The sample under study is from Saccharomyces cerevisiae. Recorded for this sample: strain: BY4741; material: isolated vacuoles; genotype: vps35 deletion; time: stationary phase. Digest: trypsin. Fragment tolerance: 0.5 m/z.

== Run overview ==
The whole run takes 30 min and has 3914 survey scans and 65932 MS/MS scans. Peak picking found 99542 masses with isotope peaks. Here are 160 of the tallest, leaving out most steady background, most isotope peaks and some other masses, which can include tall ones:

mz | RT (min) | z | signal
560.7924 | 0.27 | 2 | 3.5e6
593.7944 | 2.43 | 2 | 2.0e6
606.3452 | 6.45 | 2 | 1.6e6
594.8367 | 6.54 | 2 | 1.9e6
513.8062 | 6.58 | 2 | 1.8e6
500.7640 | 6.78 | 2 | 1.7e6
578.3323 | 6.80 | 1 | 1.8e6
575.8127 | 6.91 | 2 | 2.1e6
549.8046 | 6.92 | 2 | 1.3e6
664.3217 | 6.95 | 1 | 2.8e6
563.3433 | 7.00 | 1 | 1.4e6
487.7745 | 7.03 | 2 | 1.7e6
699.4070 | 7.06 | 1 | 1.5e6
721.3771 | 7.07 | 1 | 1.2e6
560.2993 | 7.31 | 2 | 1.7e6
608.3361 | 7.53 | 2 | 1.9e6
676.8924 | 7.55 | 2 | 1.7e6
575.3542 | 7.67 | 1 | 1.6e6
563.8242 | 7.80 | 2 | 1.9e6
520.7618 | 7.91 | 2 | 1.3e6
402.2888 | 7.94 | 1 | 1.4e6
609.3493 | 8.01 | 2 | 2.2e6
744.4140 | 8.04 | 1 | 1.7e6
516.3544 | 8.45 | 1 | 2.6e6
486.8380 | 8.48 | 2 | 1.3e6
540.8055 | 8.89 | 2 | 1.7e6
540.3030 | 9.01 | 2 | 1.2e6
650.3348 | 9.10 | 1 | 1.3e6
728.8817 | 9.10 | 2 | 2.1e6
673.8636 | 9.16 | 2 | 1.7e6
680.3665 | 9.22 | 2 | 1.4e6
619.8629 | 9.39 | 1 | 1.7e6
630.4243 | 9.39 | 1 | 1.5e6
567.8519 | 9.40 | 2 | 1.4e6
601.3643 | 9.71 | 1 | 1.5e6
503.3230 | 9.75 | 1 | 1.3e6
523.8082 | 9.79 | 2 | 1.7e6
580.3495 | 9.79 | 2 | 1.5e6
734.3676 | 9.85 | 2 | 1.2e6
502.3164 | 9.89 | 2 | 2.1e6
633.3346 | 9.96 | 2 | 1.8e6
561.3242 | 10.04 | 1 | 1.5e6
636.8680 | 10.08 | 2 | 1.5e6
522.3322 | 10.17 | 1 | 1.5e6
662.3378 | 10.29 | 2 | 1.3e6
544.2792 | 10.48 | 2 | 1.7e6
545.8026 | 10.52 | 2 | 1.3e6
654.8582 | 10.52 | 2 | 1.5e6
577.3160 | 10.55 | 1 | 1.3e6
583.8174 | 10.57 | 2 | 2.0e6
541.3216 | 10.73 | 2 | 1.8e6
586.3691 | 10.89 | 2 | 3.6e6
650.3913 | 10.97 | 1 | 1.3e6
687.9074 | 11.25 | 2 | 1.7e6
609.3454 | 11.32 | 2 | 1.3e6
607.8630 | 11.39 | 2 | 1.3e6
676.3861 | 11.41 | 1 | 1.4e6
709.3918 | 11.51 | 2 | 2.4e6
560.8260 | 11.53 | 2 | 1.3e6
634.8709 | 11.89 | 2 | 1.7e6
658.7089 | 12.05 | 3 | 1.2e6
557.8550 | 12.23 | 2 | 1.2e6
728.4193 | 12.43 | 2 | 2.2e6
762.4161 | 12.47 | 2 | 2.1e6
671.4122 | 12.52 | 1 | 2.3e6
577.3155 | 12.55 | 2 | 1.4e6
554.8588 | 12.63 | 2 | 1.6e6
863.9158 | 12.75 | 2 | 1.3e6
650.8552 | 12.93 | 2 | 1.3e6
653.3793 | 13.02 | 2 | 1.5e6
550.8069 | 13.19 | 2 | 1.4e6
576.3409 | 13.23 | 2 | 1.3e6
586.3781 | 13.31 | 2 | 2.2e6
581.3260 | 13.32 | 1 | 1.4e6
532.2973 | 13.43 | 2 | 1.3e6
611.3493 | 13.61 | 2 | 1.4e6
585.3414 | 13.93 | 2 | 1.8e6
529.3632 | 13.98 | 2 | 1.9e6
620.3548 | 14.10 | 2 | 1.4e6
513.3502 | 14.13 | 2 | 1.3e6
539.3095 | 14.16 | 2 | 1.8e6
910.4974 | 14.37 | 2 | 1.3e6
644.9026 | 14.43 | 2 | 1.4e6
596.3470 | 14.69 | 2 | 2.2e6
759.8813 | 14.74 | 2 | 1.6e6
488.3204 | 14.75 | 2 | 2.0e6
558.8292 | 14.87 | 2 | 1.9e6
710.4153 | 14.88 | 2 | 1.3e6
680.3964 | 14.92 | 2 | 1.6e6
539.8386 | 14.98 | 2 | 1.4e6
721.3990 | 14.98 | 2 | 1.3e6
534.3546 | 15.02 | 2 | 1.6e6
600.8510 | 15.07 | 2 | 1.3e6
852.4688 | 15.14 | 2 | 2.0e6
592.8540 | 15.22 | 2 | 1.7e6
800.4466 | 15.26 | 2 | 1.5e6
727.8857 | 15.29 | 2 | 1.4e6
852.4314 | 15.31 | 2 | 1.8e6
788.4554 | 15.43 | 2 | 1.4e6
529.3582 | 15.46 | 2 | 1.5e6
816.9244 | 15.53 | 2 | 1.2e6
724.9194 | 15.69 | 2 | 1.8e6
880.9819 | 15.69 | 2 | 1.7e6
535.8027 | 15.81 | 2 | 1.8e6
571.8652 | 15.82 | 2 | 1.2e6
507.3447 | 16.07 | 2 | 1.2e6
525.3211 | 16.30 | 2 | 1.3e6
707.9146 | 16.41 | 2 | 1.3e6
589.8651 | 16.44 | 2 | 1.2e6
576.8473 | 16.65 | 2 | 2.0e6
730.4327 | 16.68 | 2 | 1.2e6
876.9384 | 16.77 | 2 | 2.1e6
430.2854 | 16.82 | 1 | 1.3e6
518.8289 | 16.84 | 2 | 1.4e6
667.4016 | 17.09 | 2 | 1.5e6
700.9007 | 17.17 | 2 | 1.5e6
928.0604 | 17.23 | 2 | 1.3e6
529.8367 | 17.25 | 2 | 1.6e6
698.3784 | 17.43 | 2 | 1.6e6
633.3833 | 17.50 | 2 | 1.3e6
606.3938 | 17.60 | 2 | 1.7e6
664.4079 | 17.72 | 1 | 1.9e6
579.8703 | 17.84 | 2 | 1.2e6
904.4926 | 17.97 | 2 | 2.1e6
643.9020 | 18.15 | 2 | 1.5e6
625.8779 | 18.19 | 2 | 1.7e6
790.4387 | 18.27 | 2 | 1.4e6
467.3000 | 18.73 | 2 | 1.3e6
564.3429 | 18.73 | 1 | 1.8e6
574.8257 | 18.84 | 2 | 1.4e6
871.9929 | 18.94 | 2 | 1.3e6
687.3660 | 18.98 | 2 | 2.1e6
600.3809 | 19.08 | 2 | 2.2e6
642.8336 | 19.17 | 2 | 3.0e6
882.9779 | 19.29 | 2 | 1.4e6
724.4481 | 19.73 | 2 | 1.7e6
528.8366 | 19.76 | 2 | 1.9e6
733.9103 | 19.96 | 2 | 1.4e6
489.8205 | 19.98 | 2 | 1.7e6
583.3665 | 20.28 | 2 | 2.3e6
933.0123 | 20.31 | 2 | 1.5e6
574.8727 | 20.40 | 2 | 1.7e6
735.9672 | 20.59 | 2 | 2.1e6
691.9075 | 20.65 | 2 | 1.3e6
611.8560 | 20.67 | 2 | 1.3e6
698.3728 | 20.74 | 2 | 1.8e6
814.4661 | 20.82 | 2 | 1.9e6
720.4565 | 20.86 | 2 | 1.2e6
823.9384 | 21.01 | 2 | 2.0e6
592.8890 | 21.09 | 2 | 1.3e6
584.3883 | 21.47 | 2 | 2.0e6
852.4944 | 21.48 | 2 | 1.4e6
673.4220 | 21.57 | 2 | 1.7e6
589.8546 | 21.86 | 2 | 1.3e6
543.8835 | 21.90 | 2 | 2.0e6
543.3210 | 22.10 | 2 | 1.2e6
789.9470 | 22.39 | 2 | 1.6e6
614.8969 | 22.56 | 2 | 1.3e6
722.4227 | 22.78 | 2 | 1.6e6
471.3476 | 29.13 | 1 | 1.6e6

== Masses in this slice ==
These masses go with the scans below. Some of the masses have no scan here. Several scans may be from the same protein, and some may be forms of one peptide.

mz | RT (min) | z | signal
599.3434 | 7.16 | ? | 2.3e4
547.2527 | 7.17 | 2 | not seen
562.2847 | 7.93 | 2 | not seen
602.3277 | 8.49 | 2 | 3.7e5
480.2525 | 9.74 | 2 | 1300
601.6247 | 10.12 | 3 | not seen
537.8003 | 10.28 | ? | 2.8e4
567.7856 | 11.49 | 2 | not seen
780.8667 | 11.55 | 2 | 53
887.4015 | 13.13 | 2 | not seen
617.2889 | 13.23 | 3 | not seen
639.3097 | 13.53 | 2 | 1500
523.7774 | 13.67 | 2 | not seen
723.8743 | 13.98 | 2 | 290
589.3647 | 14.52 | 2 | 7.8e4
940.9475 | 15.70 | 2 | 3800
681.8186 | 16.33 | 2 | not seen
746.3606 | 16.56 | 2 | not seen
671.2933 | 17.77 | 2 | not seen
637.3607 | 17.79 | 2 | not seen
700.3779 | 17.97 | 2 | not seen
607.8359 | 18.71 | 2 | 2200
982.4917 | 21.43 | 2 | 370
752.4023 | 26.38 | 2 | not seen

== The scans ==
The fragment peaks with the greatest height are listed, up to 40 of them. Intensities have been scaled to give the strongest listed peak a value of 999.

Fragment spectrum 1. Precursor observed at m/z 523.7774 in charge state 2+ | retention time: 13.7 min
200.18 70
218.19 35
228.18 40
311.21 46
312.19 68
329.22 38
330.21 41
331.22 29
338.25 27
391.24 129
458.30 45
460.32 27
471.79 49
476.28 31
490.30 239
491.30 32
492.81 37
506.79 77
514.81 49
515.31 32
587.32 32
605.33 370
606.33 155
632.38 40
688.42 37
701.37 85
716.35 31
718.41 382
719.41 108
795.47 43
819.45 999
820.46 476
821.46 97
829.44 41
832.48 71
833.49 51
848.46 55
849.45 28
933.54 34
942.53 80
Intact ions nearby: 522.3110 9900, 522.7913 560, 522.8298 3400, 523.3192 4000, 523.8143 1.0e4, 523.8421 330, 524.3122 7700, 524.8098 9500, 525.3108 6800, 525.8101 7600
Candidate sequences: {"NITLDVSER": 0.90}
Peak annotations:
200.18 70 a2
218.19 35 ?
228.18 40 b2
311.21 46 b3-H2O
312.19 68 b3-NH3
329.22 38 b3
330.21 41 ?
331.22 29 ?
338.25 27 ?
391.24 129 y3
458.30 45 ?
460.32 27 ?
471.79 49 ?
476.28 31 ?
490.30 239 y4
491.30 32 y4 iso1
492.81 37 ?
506.79 77 ?
514.81 49 precursor-H2O²⁺
515.31 32 ?
587.32 32 y5-H2O
605.33 370 y5
606.33 155 y5 iso1
632.38 40 ?
688.42 37 ?
701.37 85 y6-NH3
716.35 31 ?
718.41 382 y6
719.41 108 y6 iso1
795.47 43 ?
819.45 999 y7
820.46 476 y7 iso1
821.46 97 ?
829.44 41 ?
832.48 71 ?
833.49 51 ?
848.46 55 ?
849.45 28 ?
933.54 34 ?
942.53 80 ?

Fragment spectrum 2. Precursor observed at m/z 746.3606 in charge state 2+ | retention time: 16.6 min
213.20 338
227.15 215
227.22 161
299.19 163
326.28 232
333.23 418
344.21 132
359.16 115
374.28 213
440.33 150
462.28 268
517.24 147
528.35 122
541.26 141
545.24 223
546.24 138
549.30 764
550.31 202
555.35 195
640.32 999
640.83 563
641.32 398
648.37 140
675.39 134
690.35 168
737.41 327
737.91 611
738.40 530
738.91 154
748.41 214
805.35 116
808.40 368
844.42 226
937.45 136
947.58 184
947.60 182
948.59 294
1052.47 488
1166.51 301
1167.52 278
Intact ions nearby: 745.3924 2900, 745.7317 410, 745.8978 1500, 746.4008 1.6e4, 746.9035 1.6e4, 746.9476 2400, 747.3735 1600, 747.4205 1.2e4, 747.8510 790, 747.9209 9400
Candidate sequences: {"LVINDEC[Carbamidomethyl]VSEWK": 0.99}
Peak annotations:
213.20 338 b2
227.15 215 ?
227.22 161 ?
299.19 163 ?
326.28 232 b3
333.23 418 y2
344.21 132 ?
359.16 115 ?
374.28 213 ?
440.33 150 b4
462.28 268 y3
517.24 147 ?
528.35 122 ?
541.26 141 ?
545.24 223 ?
546.24 138 ?
549.30 764 y4
550.31 202 y4 iso1
555.35 195 b5
640.32 999 y10²⁺
640.83 563 ?
641.32 398 ?
648.37 140 y5
675.39 134 ?
690.35 168 ?
737.41 327 precursor-H2O²⁺
737.91 611 ?
738.40 530 ?
738.91 154 ?
748.41 214 ?
805.35 116 ?
808.40 368 y6
844.42 226 b7
937.45 136 y7
947.58 184 ?
947.60 182 ?
948.59 294 ?
1052.47 488 y8
1166.51 301 y9
1167.52 278 y9 iso1

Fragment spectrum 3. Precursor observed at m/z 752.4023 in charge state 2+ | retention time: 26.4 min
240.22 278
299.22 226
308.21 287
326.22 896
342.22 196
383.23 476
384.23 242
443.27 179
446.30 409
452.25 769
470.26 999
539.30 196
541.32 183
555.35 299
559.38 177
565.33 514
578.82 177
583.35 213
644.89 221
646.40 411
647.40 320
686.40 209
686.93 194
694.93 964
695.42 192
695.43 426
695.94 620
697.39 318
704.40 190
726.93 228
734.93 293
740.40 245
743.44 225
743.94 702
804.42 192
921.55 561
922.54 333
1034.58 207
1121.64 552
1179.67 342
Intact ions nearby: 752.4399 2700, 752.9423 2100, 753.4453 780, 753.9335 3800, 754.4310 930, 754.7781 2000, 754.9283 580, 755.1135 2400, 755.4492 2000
Candidate sequences: {"DPIGSINTFIDALK": 0.99}
Peak annotations:
240.22 278 ?
299.22 226 ?
308.21 287 b3-H2O
326.22 896 b3
342.22 196 ?
383.23 476 b4
384.23 242 ?
443.27 179 ?
446.30 409 y4
452.25 769 b5-H2O
470.26 999 b5
539.30 196 ?
541.32 183 y5-H2O
555.35 299 a6
559.38 177 y5
565.33 514 b6-H2O
578.82 177 ?
583.35 213 b6
644.89 221 ?
646.40 411 y12²⁺
647.40 320 ?
686.40 209 ?
686.93 194 ?
694.93 964 y13²⁺
695.42 192 ?
695.43 426 ?
695.94 620 ?
697.39 318 b7
704.40 190 ?
726.93 228 ?
734.93 293 ?
740.40 245 ?
743.44 225 precursor-H2O²⁺
743.94 702 ?
804.42 192 ?
921.55 561 y8
922.54 333 y8 iso1
1034.58 207 y9
1121.64 552 y10
1179.67 342 ?

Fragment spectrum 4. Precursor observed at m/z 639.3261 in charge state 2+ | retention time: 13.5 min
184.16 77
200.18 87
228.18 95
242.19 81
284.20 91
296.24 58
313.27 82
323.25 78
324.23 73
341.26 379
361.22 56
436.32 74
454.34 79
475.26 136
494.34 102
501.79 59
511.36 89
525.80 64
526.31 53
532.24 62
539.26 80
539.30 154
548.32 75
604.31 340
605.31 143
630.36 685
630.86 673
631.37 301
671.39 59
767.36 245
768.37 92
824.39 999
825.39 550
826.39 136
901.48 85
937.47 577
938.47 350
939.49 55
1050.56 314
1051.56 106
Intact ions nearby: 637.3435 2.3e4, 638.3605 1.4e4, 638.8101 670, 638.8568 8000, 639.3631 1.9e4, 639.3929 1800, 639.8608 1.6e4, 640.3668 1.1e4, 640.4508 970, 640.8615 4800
Candidate sequences: {"QVILGYENDAR": 0.99}
Peak annotations:
184.16 77 ?
200.18 87 a2
228.18 95 b2
242.19 81 ?
284.20 91 ?
296.24 58 ?
313.27 82 a3
323.25 78 b3-H2O
324.23 73 ?
341.26 379 b3
361.22 56 y3
436.32 74 b4-H2O
454.34 79 b4
475.26 136 y4
494.34 102 b5-NH3
501.79 59 ?
511.36 89 b5
525.80 64 y9²⁺
526.31 53 ?
532.24 62 ?
539.26 80 ?
539.30 154 ?
548.32 75 ?
604.31 340 y5
605.31 143 y5 iso1
630.36 685 precursor-H2O²⁺
630.86 673 ?
631.37 301 ?
671.39 59 ?
767.36 245 y6
768.37 92 y6 iso1
824.39 999 y7
825.39 550 y7 iso1
826.39 136 ?
901.48 85 ?
937.47 577 y8
938.47 350 y8 iso1
939.49 55 ?
1050.56 314 y9
1051.56 106 y9 iso1

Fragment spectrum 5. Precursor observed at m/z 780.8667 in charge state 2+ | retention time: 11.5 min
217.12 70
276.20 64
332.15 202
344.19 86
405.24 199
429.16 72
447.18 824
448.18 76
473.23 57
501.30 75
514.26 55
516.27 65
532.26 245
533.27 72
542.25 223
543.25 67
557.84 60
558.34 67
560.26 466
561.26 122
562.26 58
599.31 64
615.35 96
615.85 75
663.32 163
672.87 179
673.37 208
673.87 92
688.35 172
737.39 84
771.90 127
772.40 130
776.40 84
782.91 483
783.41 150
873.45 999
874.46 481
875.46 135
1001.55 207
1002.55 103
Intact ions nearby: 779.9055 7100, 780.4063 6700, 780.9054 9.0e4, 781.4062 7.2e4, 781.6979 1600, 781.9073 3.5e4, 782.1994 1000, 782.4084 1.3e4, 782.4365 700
Candidate sequences: {"SEDDLKPLEEEEK": 0.99}
Peak annotations:
217.12 70 b2
276.20 64 y2
332.15 202 b3
344.19 86 ?
405.24 199 y3
429.16 72 b4-H2O
447.18 824 b4
448.18 76 b4 iso1
473.23 57 ?
501.30 75 y8²⁺
514.26 55 b9²⁺
516.27 65 y4-H2O
532.26 245 a5
533.27 72 ?
542.25 223 b5-H2O
543.25 67 ?
557.84 60 y9²⁺
558.34 67 ?
560.26 466 b5
561.26 122 b5 iso1
562.26 58 ?
599.31 64 ?
615.35 96 y10²⁺
615.85 75 ?
663.32 163 y5
672.87 179 y11²⁺
673.37 208 ?
673.87 92 ?
688.35 172 b6
737.39 84 y12²⁺
771.90 127 precursor-H2O²⁺
772.40 130 ?
776.40 84 y6
782.91 483 ?
783.41 150 ?
873.45 999 y7
874.46 481 y7 iso1
875.46 135 ?
1001.55 207 y8
1002.55 103 y8 iso1

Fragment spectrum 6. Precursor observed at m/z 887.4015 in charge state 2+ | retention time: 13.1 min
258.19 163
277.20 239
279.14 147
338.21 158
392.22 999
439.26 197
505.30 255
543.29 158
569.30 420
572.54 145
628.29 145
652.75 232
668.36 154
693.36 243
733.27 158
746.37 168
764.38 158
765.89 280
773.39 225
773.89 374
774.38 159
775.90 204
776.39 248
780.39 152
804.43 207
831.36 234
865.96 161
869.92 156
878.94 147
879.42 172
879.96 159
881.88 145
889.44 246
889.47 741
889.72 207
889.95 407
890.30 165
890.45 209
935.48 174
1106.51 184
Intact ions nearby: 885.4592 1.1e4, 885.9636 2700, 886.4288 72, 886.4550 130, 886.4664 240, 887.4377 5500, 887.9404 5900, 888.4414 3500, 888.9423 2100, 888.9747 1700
Candidate sequences: {"DIYLYEHGSQEYEK": 0.90}
Peak annotations:
258.19 163 y2-H2O
277.20 239 ?
279.14 147 ?
338.21 158 ?
392.22 999 b3
439.26 197 y3
505.30 255 b4
543.29 158 ?
569.30 420 ?
572.54 145 ?
628.29 145 ?
652.75 232 ?
668.36 154 b5
693.36 243 ?
733.27 158 ?
746.37 168 ?
764.38 158 ?
765.89 280 ?
773.39 225 y12²⁺
773.89 374 ?
774.38 159 ?
775.90 204 ?
776.39 248 ?
780.39 152 ?
804.43 207 ?
831.36 234 ?
865.96 161 ?
869.92 156 ?
878.94 147 ?
879.42 172 ?
879.96 159 ?
881.88 145 ?
889.44 246 ?
889.47 741 ?
889.72 207 ?
889.95 407 ?
890.30 165 ?
890.45 209 ?
935.48 174 ?
1106.51 184 y9

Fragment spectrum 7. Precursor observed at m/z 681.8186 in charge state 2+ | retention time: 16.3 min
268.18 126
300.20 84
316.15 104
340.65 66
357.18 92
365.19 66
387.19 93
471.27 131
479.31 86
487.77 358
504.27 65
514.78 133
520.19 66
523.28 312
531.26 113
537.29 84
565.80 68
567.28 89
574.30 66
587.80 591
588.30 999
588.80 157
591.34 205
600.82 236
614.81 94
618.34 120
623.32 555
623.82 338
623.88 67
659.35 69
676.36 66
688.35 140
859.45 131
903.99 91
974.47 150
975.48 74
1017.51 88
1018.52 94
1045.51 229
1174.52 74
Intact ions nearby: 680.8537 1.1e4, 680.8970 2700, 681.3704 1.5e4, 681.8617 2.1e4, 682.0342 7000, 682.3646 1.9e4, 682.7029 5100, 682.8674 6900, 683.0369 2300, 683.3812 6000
Candidate sequences: {"LGYHFGPSDAEAV": 0.99}
Peak annotations:
268.18 126 ?
300.20 84 y3-H2O
316.15 104 b3-H2O
340.65 66 ?
357.18 92 ?
365.19 66 ?
387.19 93 ?
471.27 131 b4
479.31 86 ?
487.77 358 b9²⁺
504.27 65 y5
514.78 133 ?
520.19 66 ?
523.28 312 b10²⁺
531.26 113 ?
537.29 84 ?
565.80 68 ?
567.28 89 ?
574.30 66 y6-NH3
587.80 591 b11²⁺ or y11-H2O²⁺
588.30 999 ?
588.80 157 ?
591.34 205 y6
600.82 236 ?
614.81 94 ?
618.34 120 b5
623.32 555 b12²⁺
623.82 338 ?
623.88 67 ?
659.35 69 ?
676.36 66 ?
688.35 140 y7
859.45 131 b8
903.99 91 ?
974.47 150 b9
975.48 74 b9 iso1
1017.51 88 a10
1018.52 94 ?
1045.51 229 b10
1174.52 74 ?

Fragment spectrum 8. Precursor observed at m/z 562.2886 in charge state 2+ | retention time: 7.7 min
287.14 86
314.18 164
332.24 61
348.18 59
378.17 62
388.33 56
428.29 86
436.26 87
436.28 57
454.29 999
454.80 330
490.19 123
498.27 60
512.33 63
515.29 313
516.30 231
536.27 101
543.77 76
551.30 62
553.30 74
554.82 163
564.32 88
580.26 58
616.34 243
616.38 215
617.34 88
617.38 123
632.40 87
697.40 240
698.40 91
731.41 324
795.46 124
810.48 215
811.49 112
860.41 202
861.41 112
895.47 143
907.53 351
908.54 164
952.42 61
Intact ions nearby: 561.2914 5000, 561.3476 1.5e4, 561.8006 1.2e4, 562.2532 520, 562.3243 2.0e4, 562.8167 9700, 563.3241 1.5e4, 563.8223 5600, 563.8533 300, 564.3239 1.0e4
Candidate sequences: {"SEPIGQHIDK": 0.90}
Peak annotations:
287.14 86 ?
314.18 164 b3
332.24 61 ?
348.18 59 ?
378.17 62 ?
388.33 56 ?
428.29 86 ?
436.26 87 ?
436.28 57 ?
454.29 999 y8²⁺
454.80 330 ?
490.19 123 ?
498.27 60 ?
512.33 63 y4
515.29 313 ?
516.30 231 ?
536.27 101 ?
543.77 76 ?
551.30 62 ?
553.30 74 precursor-H2O²⁺
554.82 163 ?
564.32 88 ?
580.26 58 ?
616.34 243 ?
616.38 215 ?
617.34 88 ?
617.38 123 ?
632.40 87 ?
697.40 240 y6
698.40 91 y6 iso1
731.41 324 b7-H2O
795.46 124 ?
810.48 215 y7
811.49 112 y7 iso1
860.41 202 ?
861.41 112 ?
895.47 143 ?
907.53 351 y8
908.54 164 y8 iso1
952.42 61 ?

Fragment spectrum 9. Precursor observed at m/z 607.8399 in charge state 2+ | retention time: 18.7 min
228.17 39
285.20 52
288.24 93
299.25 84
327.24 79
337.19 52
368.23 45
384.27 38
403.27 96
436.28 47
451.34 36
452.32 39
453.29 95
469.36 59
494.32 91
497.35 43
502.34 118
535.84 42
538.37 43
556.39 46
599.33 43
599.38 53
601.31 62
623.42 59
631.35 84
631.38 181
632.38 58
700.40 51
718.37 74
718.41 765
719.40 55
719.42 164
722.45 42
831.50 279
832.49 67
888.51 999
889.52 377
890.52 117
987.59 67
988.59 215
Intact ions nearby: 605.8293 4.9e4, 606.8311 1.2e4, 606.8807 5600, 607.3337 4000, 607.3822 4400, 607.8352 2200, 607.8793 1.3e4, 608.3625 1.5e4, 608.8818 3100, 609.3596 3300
Candidate sequences: {"GGIVGLSEVDLR": 0.99}
Peak annotations:
228.17 39 b3
285.20 52 ?
288.24 93 y2
299.25 84 a4
327.24 79 b4
337.19 52 ?
368.23 45 ?
384.27 38 b5
403.27 96 y3
436.28 47 ?
451.34 36 ?
452.32 39 ?
453.29 95 ?
469.36 59 a6
494.32 91 y9²⁺
497.35 43 b6
502.34 118 y4
535.84 42 ?
538.37 43 ?
556.39 46 a7
599.33 43 ?
599.38 53 ?
601.31 62 ?
623.42 59 ?
631.35 84 ?
631.38 181 y5
632.38 58 y5 iso1
700.40 51 y6-H2O
718.37 74 ?
718.41 765 y6
719.40 55 y6 iso1
719.42 164 ?
722.45 42 ?
831.50 279 y7
832.49 67 y7 iso1
888.51 999 y8
889.52 377 y8 iso1
890.52 117 ?
987.59 67 y9
988.59 215 ?

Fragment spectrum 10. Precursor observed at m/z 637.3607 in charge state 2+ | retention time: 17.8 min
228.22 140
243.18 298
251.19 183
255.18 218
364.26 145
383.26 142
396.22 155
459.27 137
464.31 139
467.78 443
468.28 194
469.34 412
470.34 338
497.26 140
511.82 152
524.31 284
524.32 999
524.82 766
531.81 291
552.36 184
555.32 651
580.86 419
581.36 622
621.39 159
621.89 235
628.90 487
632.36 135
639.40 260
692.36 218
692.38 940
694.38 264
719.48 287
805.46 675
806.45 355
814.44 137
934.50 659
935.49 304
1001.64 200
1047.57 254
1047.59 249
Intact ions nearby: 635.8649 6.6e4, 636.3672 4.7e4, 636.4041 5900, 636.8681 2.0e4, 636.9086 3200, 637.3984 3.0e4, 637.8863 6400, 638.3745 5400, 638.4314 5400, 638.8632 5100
Candidate sequences: {"LLIELHSFSSK": 0.99}
Peak annotations:
228.22 140 ?
243.18 298 ?
251.19 183 ?
255.18 218 ?
364.26 145 ?
383.26 142 ?
396.22 155 ?
459.27 137 ?
464.31 139 ?
467.78 443 y8²⁺
468.28 194 y4
469.34 412 b4
470.34 338 ?
497.26 140 ?
511.82 152 ?
524.31 284 ?
524.32 999 y9²⁺
524.82 766 ?
531.81 291 ?
552.36 184 ?
555.32 651 y5
580.86 419 y10²⁺
581.36 622 ?
621.39 159 ?
621.89 235 ?
628.90 487 ?
632.36 135 ?
639.40 260 ?
692.36 218 ?
692.38 940 y6
694.38 264 ?
719.48 287 b6
805.46 675 y7
806.45 355 ?
814.44 137 ?
934.50 659 y8
935.49 304 y8 iso1
1001.64 200 ?
1047.57 254 y9
1047.59 249 ?

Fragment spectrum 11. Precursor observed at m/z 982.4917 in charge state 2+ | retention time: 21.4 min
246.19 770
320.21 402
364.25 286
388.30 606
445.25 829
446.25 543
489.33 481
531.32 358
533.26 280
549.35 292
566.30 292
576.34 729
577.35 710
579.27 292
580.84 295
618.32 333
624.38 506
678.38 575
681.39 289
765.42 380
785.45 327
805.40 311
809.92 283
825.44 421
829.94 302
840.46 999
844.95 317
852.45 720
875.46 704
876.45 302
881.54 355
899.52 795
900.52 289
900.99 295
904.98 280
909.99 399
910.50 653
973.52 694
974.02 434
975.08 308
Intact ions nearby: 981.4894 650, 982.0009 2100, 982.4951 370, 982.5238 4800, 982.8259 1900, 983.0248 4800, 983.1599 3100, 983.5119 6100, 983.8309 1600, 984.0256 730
Candidate sequences: {"LFATSGTADFLSEHGIAVQ": 0.65, "none of these": 0.35}
Peak annotations:
246.19 770 y2
320.21 402 ?
364.25 286 ?
388.30 606 ?
445.25 829 ?
446.25 543 ?
489.33 481 ?
531.32 358 ?
533.26 280 ?
549.35 292 a6
566.30 292 ?
576.34 729 ?
577.35 710 ?
579.27 292 ?
580.84 295 ?
618.32 333 ?
624.38 506 y6
678.38 575 b7
681.39 289 ?
765.42 380 ?
785.45 327 ?
805.40 311 ?
809.92 283 ?
825.44 421 ?
829.94 302 ?
840.46 999 y8
844.95 317 ?
852.45 720 y17²⁺
875.46 704 ?
876.45 302 ?
881.54 355 ?
899.52 795 ?
900.52 289 ?
900.99 295 ?
904.98 280 ?
909.99 399 ?
910.50 653 ?
973.52 694 precursor-H2O²⁺
974.02 434 ?
975.08 308 ?

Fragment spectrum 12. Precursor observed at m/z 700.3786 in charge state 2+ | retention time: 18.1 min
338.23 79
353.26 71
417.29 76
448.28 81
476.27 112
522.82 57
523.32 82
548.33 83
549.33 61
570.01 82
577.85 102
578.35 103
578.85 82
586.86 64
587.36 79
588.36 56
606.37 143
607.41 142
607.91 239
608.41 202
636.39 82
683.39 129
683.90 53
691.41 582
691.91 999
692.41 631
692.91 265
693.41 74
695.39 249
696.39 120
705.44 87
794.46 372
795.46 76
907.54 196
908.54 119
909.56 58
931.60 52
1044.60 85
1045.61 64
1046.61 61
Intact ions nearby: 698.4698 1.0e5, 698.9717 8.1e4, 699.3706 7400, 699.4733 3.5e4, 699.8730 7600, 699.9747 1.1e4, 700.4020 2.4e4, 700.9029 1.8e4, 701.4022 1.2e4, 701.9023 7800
Candidate sequences: {"QVQHLVFMLER": 0.99}
Peak annotations:
338.23 79 b3-H2O
353.26 71 b6²⁺
417.29 76 y3
448.28 81 ?
476.27 112 b4-NH3
522.82 57 y8²⁺
523.32 82 ?
548.33 83 y4
549.33 61 ?
570.01 82 ?
577.85 102 y9-H2O²⁺
578.35 103 ?
578.85 82 ?
586.86 64 y9²⁺
587.36 79 ?
588.36 56 ?
606.37 143 b5
607.41 142 ?
607.91 239 ?
608.41 202 ?
636.39 82 y10²⁺
683.39 129 ?
683.90 53 ?
691.41 582 precursor-H2O²⁺
691.91 999 ?
692.41 631 ?
692.91 265 ?
693.41 74 ?
695.39 249 y5
696.39 120 y5 iso1
705.44 87 b6
794.46 372 y6
795.46 76 y6 iso1
907.54 196 y7
908.54 119 y7 iso1
909.56 58 ?
931.60 52 ?
1044.60 85 y8
1045.61 64 y8 iso1
1046.61 61 ?

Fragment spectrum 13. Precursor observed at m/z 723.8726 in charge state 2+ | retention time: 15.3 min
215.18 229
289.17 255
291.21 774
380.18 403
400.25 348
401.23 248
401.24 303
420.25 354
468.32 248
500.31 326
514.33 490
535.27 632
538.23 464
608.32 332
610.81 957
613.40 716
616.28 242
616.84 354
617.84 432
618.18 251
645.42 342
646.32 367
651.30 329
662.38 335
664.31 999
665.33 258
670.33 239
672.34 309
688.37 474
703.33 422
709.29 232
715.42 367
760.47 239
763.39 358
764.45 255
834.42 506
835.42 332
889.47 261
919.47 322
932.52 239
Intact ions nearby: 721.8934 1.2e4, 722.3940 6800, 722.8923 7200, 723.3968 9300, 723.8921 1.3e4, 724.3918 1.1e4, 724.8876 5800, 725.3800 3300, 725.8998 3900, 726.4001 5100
Candidate sequences: {"ITADLVAVEN[Deamidated]ESGK": 0.90}
Peak annotations:
215.18 229 b2
289.17 255 ?
291.21 774 y3
380.18 403 ?
400.25 348 ?
401.23 248 b4
401.24 303 ?
420.25 354 y4
468.32 248 ?
500.31 326 ?
514.33 490 b5
535.27 632 y5
538.23 464 ?
608.32 332 ?
610.81 957 ?
613.40 716 b6
616.28 242 ?
616.84 354 y12²⁺
617.84 432 ?
618.18 251 ?
645.42 342 ?
646.32 367 ?
651.30 329 ?
662.38 335 ?
664.31 999 y6
665.33 258 y6 iso1
670.33 239 ?
672.34 309 ?
688.37 474 ?
703.33 422 ?
709.29 232 ?
715.42 367 ?
760.47 239 ?
763.39 358 y7
764.45 255 ?
834.42 506 y8
835.42 332 y8 iso1
889.47 261 ?
919.47 322 ?
932.52 239 ?

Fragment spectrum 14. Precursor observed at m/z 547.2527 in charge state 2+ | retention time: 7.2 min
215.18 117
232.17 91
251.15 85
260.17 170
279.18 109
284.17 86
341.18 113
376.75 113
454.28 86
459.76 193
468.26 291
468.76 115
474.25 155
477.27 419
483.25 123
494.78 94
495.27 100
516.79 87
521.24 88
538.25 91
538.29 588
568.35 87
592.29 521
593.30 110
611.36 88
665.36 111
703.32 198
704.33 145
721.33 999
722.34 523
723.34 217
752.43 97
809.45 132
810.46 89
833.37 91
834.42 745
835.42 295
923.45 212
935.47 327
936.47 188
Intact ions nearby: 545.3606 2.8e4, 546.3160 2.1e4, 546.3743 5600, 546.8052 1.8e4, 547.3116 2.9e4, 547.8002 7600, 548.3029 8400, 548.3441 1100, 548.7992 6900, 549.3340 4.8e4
Candidate sequences: {"SATLEDGTGDK": 0.99}
Peak annotations:
215.18 117 ?
232.17 91 a3
251.15 85 ?
260.17 170 b3
279.18 109 ?
284.17 86 ?
341.18 113 ?
376.75 113 ?
454.28 86 ?
459.76 193 ?
468.26 291 y9²⁺
468.76 115 ?
474.25 155 a5
477.27 419 y5
483.25 123 ?
494.78 94 ?
495.27 100 ?
516.79 87 ?
521.24 88 ?
538.25 91 ?
538.29 588 precursor-H2O²⁺
568.35 87 ?
592.29 521 y6
593.30 110 y6 iso1
611.36 88 ?
665.36 111 ?
703.32 198 y7-H2O
704.33 145 ?
721.33 999 y7
722.34 523 y7 iso1
723.34 217 ?
752.43 97 ?
809.45 132 ?
810.46 89 ?
833.37 91 ?
834.42 745 y8
835.42 295 y8 iso1
923.45 212 ?
935.47 327 y9
936.47 188 y9 iso1

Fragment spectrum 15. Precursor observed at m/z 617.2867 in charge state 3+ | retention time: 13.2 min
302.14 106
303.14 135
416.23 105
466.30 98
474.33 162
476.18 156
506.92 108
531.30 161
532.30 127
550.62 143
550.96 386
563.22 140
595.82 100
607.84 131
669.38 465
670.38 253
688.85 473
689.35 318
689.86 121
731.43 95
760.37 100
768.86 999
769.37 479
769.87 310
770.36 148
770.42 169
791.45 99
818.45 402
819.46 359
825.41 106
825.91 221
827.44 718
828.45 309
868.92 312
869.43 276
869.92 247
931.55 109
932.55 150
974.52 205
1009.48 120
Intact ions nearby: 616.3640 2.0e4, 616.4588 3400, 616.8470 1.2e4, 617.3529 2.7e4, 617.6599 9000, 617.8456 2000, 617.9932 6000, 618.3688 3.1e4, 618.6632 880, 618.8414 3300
Candidate sequences: {"LSIC[Carbamidomethyl]GEESFGTGSNHVR": 0.99}
Peak annotations:
302.14 106 ?
303.14 135 ?
416.23 105 ?
466.30 98 ?
474.33 162 b4
476.18 156 ?
506.92 108 ?
531.30 161 b5 or y10²⁺
532.30 127 ?
550.62 143 ?
550.96 386 y15³⁺
563.22 140 ?
595.82 100 y11²⁺
607.84 131 ?
669.38 465 y6
670.38 253 y6 iso1
688.85 473 y13²⁺
689.35 318 ?
689.86 121 ?
731.43 95 ?
760.37 100 ?
768.86 999 y14²⁺
769.37 479 ?
769.87 310 ?
770.36 148 ?
770.42 169 y7
791.45 99 ?
818.45 402 ?
819.46 359 ?
825.41 106 y15²⁺
825.91 221 ?
827.44 718 y8
828.45 309 y8 iso1
868.92 312 y16²⁺
869.43 276 ?
869.92 247 ?
931.55 109 ?
932.55 150 ?
974.52 205 y9
1009.48 120 ?

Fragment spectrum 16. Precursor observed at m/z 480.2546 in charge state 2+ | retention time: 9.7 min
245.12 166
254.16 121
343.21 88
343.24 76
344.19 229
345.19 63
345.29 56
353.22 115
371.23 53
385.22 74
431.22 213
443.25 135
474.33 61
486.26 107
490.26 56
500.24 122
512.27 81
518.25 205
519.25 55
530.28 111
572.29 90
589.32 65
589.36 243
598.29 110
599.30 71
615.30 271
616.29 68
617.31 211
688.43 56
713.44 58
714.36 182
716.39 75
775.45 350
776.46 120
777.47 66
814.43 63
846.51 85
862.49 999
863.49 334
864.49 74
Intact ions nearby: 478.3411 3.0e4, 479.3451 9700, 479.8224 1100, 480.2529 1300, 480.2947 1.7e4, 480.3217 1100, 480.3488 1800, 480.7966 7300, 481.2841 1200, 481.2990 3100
Candidate sequences: {"PSSVDEVVK": 0.99}
Peak annotations:
245.12 166 ?
254.16 121 b3-H2O
343.21 88 a4
343.24 76 ?
344.19 229 ?
345.19 63 ?
345.29 56 y3
353.22 115 b4-H2O
371.23 53 b4
385.22 74 ?
431.22 213 ?
443.25 135 ?
474.33 61 y4
486.26 107 b5
490.26 56 ?
500.24 122 ?
512.27 81 ?
518.25 205 ?
519.25 55 ?
530.28 111 ?
572.29 90 y5-NH3
589.32 65 ?
589.36 243 y5
598.29 110 ?
599.30 71 ?
615.30 271 b6
616.29 68 b6 iso1
617.31 211 ?
688.43 56 y6
713.44 58 ?
714.36 182 b7
716.39 75 ?
775.45 350 y7
776.46 120 y7 iso1
777.47 66 ?
814.43 63 ?
846.51 85 ?
862.49 999 y8
863.49 334 y8 iso1
864.49 74 ?

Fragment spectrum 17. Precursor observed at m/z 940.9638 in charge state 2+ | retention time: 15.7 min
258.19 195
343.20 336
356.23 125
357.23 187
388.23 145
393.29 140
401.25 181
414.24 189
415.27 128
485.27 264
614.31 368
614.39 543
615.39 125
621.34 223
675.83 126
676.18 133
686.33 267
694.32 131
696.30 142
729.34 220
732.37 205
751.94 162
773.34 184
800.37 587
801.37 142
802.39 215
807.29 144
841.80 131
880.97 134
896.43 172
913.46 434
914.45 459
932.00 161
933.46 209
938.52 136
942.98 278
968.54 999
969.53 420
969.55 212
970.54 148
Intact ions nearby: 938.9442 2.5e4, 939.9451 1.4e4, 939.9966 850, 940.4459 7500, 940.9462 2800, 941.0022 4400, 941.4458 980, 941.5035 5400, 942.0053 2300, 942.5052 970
Candidate sequences: {"NLDAAEDAIPEQPLEQK": 0.90}
Peak annotations:
258.19 195 y2-NH3
343.20 336 b3
356.23 125 ?
357.23 187 ?
388.23 145 ?
393.29 140 ?
401.25 181 ?
414.24 189 b4
415.27 128 ?
485.27 264 b5
614.31 368 ?
614.39 543 y5
615.39 125 y5 iso1
621.34 223 ?
675.83 126 ?
676.18 133 ?
686.33 267 ?
694.32 131 ?
696.30 142 ?
729.34 220 b7
732.37 205 ?
751.94 162 ?
773.34 184 ?
800.37 587 b8
801.37 142 b8 iso1
802.39 215 ?
807.29 144 ?
841.80 131 ?
880.97 134 ?
896.43 172 b9-NH3
913.46 434 b9
914.45 459 ?
932.00 161 precursor-H2O²⁺
933.46 209 ?
938.52 136 ?
942.98 278 ?
968.54 999 y8
969.53 420 y8 iso1
969.55 212 ?
970.54 148 ?

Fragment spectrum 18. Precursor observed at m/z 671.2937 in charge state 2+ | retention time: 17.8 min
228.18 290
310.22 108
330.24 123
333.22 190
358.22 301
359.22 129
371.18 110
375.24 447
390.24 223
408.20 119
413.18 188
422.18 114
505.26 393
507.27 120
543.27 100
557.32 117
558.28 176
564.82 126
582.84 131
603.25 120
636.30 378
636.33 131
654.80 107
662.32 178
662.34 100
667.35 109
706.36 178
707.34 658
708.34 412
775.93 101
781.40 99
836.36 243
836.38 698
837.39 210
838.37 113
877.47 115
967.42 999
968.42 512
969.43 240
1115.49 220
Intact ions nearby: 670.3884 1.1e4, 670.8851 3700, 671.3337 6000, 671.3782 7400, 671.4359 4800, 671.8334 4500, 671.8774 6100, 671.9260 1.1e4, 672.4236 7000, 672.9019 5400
Candidate sequences: {"NLFMEAMN[Deamidated]GEGK": 0.98}
Peak annotations:
228.18 290 b2
310.22 108 ?
330.24 123 ?
333.22 190 y3
358.22 301 b3-NH3
359.22 129 ?
371.18 110 ?
375.24 447 b3
390.24 223 y4
408.20 119 ?
413.18 188 ?
422.18 114 ?
505.26 393 y5
507.27 120 ?
543.27 100 ?
557.32 117 ?
558.28 176 ?
564.82 126 ?
582.84 131 ?
603.25 120 ?
636.30 378 y6
636.33 131 ?
654.80 107 ?
662.32 178 precursor-H2O²⁺
662.34 100 ?
667.35 109 ?
706.36 178 b6
707.34 658 y7
708.34 412 ?
775.93 101 ?
781.40 99 ?
836.36 243 ?
836.38 698 y8
837.39 210 ?
838.37 113 ?
877.47 115 ?
967.42 999 y9
968.42 512 y9 iso1
969.43 240 ?
1115.49 220 ?

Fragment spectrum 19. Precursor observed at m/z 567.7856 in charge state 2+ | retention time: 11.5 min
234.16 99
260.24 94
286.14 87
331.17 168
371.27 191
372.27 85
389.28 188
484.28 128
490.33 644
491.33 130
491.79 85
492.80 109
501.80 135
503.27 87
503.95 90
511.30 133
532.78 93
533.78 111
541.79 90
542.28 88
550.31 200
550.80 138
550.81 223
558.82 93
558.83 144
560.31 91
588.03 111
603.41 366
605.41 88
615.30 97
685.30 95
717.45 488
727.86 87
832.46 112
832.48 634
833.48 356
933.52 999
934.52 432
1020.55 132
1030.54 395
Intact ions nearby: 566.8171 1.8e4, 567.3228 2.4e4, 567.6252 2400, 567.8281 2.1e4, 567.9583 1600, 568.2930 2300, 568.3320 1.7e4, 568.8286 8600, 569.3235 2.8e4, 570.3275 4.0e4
Candidate sequences: {"NSTDNLTELK": 0.99}
Peak annotations:
234.16 99 ?
260.24 94 y2
286.14 87 b3-NH3
331.17 168 ?
371.27 191 y3-H2O
372.27 85 ?
389.28 188 y3
484.28 128 ?
490.33 644 y4
491.33 130 y4 iso1
491.79 85 ?
492.80 109 ?
501.80 135 ?
503.27 87 ?
503.95 90 ?
511.30 133 ?
532.78 93 ?
533.78 111 ?
541.79 90 ?
542.28 88 ?
550.31 200 ?
550.80 138 ?
550.81 223 ?
558.82 93 ?
558.83 144 precursor-H2O²⁺
560.31 91 ?
588.03 111 ?
603.41 366 y5
605.41 88 ?
615.30 97 ?
685.30 95 ?
717.45 488 y6
727.86 87 ?
832.46 112 ?
832.48 634 y7
833.48 356 y7 iso1
933.52 999 y8
934.52 432 y8 iso1
1020.55 132 y9
1030.54 395 ?

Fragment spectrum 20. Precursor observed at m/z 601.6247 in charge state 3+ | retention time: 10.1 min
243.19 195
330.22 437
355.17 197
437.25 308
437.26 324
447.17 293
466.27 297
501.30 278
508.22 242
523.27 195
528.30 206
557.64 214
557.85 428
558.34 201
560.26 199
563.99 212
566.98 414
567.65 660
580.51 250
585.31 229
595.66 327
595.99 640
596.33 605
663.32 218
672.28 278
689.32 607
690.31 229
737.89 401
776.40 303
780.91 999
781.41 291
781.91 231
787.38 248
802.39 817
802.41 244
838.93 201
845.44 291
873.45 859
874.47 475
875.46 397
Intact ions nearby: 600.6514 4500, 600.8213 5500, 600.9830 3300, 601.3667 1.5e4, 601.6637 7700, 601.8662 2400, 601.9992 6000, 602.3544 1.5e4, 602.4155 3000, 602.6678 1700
Relative to scan 5, the neutral mass is about 242.13 Da heavier. Recurring here: that scan's y5, y6, y7, y8²⁺ and y9²⁺. Shifted by that mass: that scan's b4 to 689.32 (b6 here), b5 to 802.39 (b7 here).
Candidate sequences: {"NKSEDDLKPLEEEEK": 0.99}
Peak annotations:
243.19 195 b2
330.22 437 b3
355.17 197 ?
437.25 308 ?
437.26 324 y7²⁺
447.17 293 ?
466.27 297 ?
501.30 278 y8²⁺
508.22 242 ?
523.27 195 ?
528.30 206 ?
557.64 214 ?
557.85 428 y9²⁺
558.34 201 ?
560.26 199 ?
563.99 212 ?
566.98 414 ?
567.65 660 ?
580.51 250 ?
585.31 229 ?
595.66 327 ?
595.99 640 precursor-H2O³⁺
596.33 605 ?
663.32 218 y5
672.28 278 b6-NH3
689.32 607 b6
690.31 229 b6 iso1
737.89 401 ?
776.40 303 y6
780.91 999 y13²⁺
781.41 291 ?
781.91 231 ?
787.38 248 ?
802.39 817 b7
802.41 244 ?
838.93 201 ?
845.44 291 ?
873.45 859 y7
874.47 475 y7 iso1
875.46 397 ?

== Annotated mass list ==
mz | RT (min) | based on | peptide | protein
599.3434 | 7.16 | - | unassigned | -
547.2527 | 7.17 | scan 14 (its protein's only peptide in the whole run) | SATLEDGTGDK | YML131W (rests on one peptide)
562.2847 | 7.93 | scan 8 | SEPIGQHIDK | YGR250C
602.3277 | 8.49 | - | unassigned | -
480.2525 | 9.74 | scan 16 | PSSVDEVVK | HRP1
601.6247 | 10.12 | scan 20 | NKSEDDLKPLEEEEK | PDR16
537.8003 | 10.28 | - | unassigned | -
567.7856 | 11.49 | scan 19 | NSTDNLTELK | KRE5
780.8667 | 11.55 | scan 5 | SEDDLKPLEEEEK | PDR16
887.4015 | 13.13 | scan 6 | DIYLYEHGSQEYEK | YGR250C
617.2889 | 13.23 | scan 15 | LSIC[Carbamidomethyl]GEESFGTGSNHVR | PGM2
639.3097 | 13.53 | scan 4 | QVILGYENDAR | PDR16
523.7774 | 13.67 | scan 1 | NITLDVSER | URA2
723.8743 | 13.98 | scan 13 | ITADLVAVEN[Deamidated]ESGK | PDR16
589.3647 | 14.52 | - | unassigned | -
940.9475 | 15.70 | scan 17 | NLDAAEDAIPEQPLEQK | URA2
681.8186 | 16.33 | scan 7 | LGYHFGPSDAEAV | MRH1
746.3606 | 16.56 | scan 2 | LVINDEC[Carbamidomethyl]VSEWK | KRE5
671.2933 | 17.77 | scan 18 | NLFMEAMN[Deamidated]GEGK | KRE5
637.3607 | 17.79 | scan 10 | LLIELHSFSSK | KRE5
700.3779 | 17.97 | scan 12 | QVQHLVFMLER | PDR16
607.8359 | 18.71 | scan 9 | GGIVGLSEVDLR | PDR16
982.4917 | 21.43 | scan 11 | LFATSGTADFLSEHGIAVQ (uncertain) | URA2, if the peptide is right
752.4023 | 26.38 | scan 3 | DPIGSINTFIDALK | KRE5

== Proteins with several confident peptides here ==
- Scans 1 and 17: 2 peptides of Multifunctional protein URA2 (URA2, P07259). These scans cover residues 1488-1496 and 1866-1882 of its 2214 residues. Scan 11 may belong here too.
- Scans 2, 3, 10, 18 and 19: 5 peptides of Killer toxin-resistance protein 5 (KRE5, P22023). These scans cover residues 187-198, 519-528, 722-735, 974-984 and 1317-1328 of its 1365 residues.
- Scans 4, 5, 9, 12, 13 and 20: 6 peptides of Phosphatidylinositol transfer protein PDR16 (PDR16, P53860). These scans cover residues 68-82, 131-155, 173-183 and 323-334 of its 351 residues.
- Scans 6 and 8: 2 peptides of Uncharacterized RNA-binding protein YGR250C (YGR250C, P53316). These scans cover residues 119-132 and 172-181 of its 781 residues.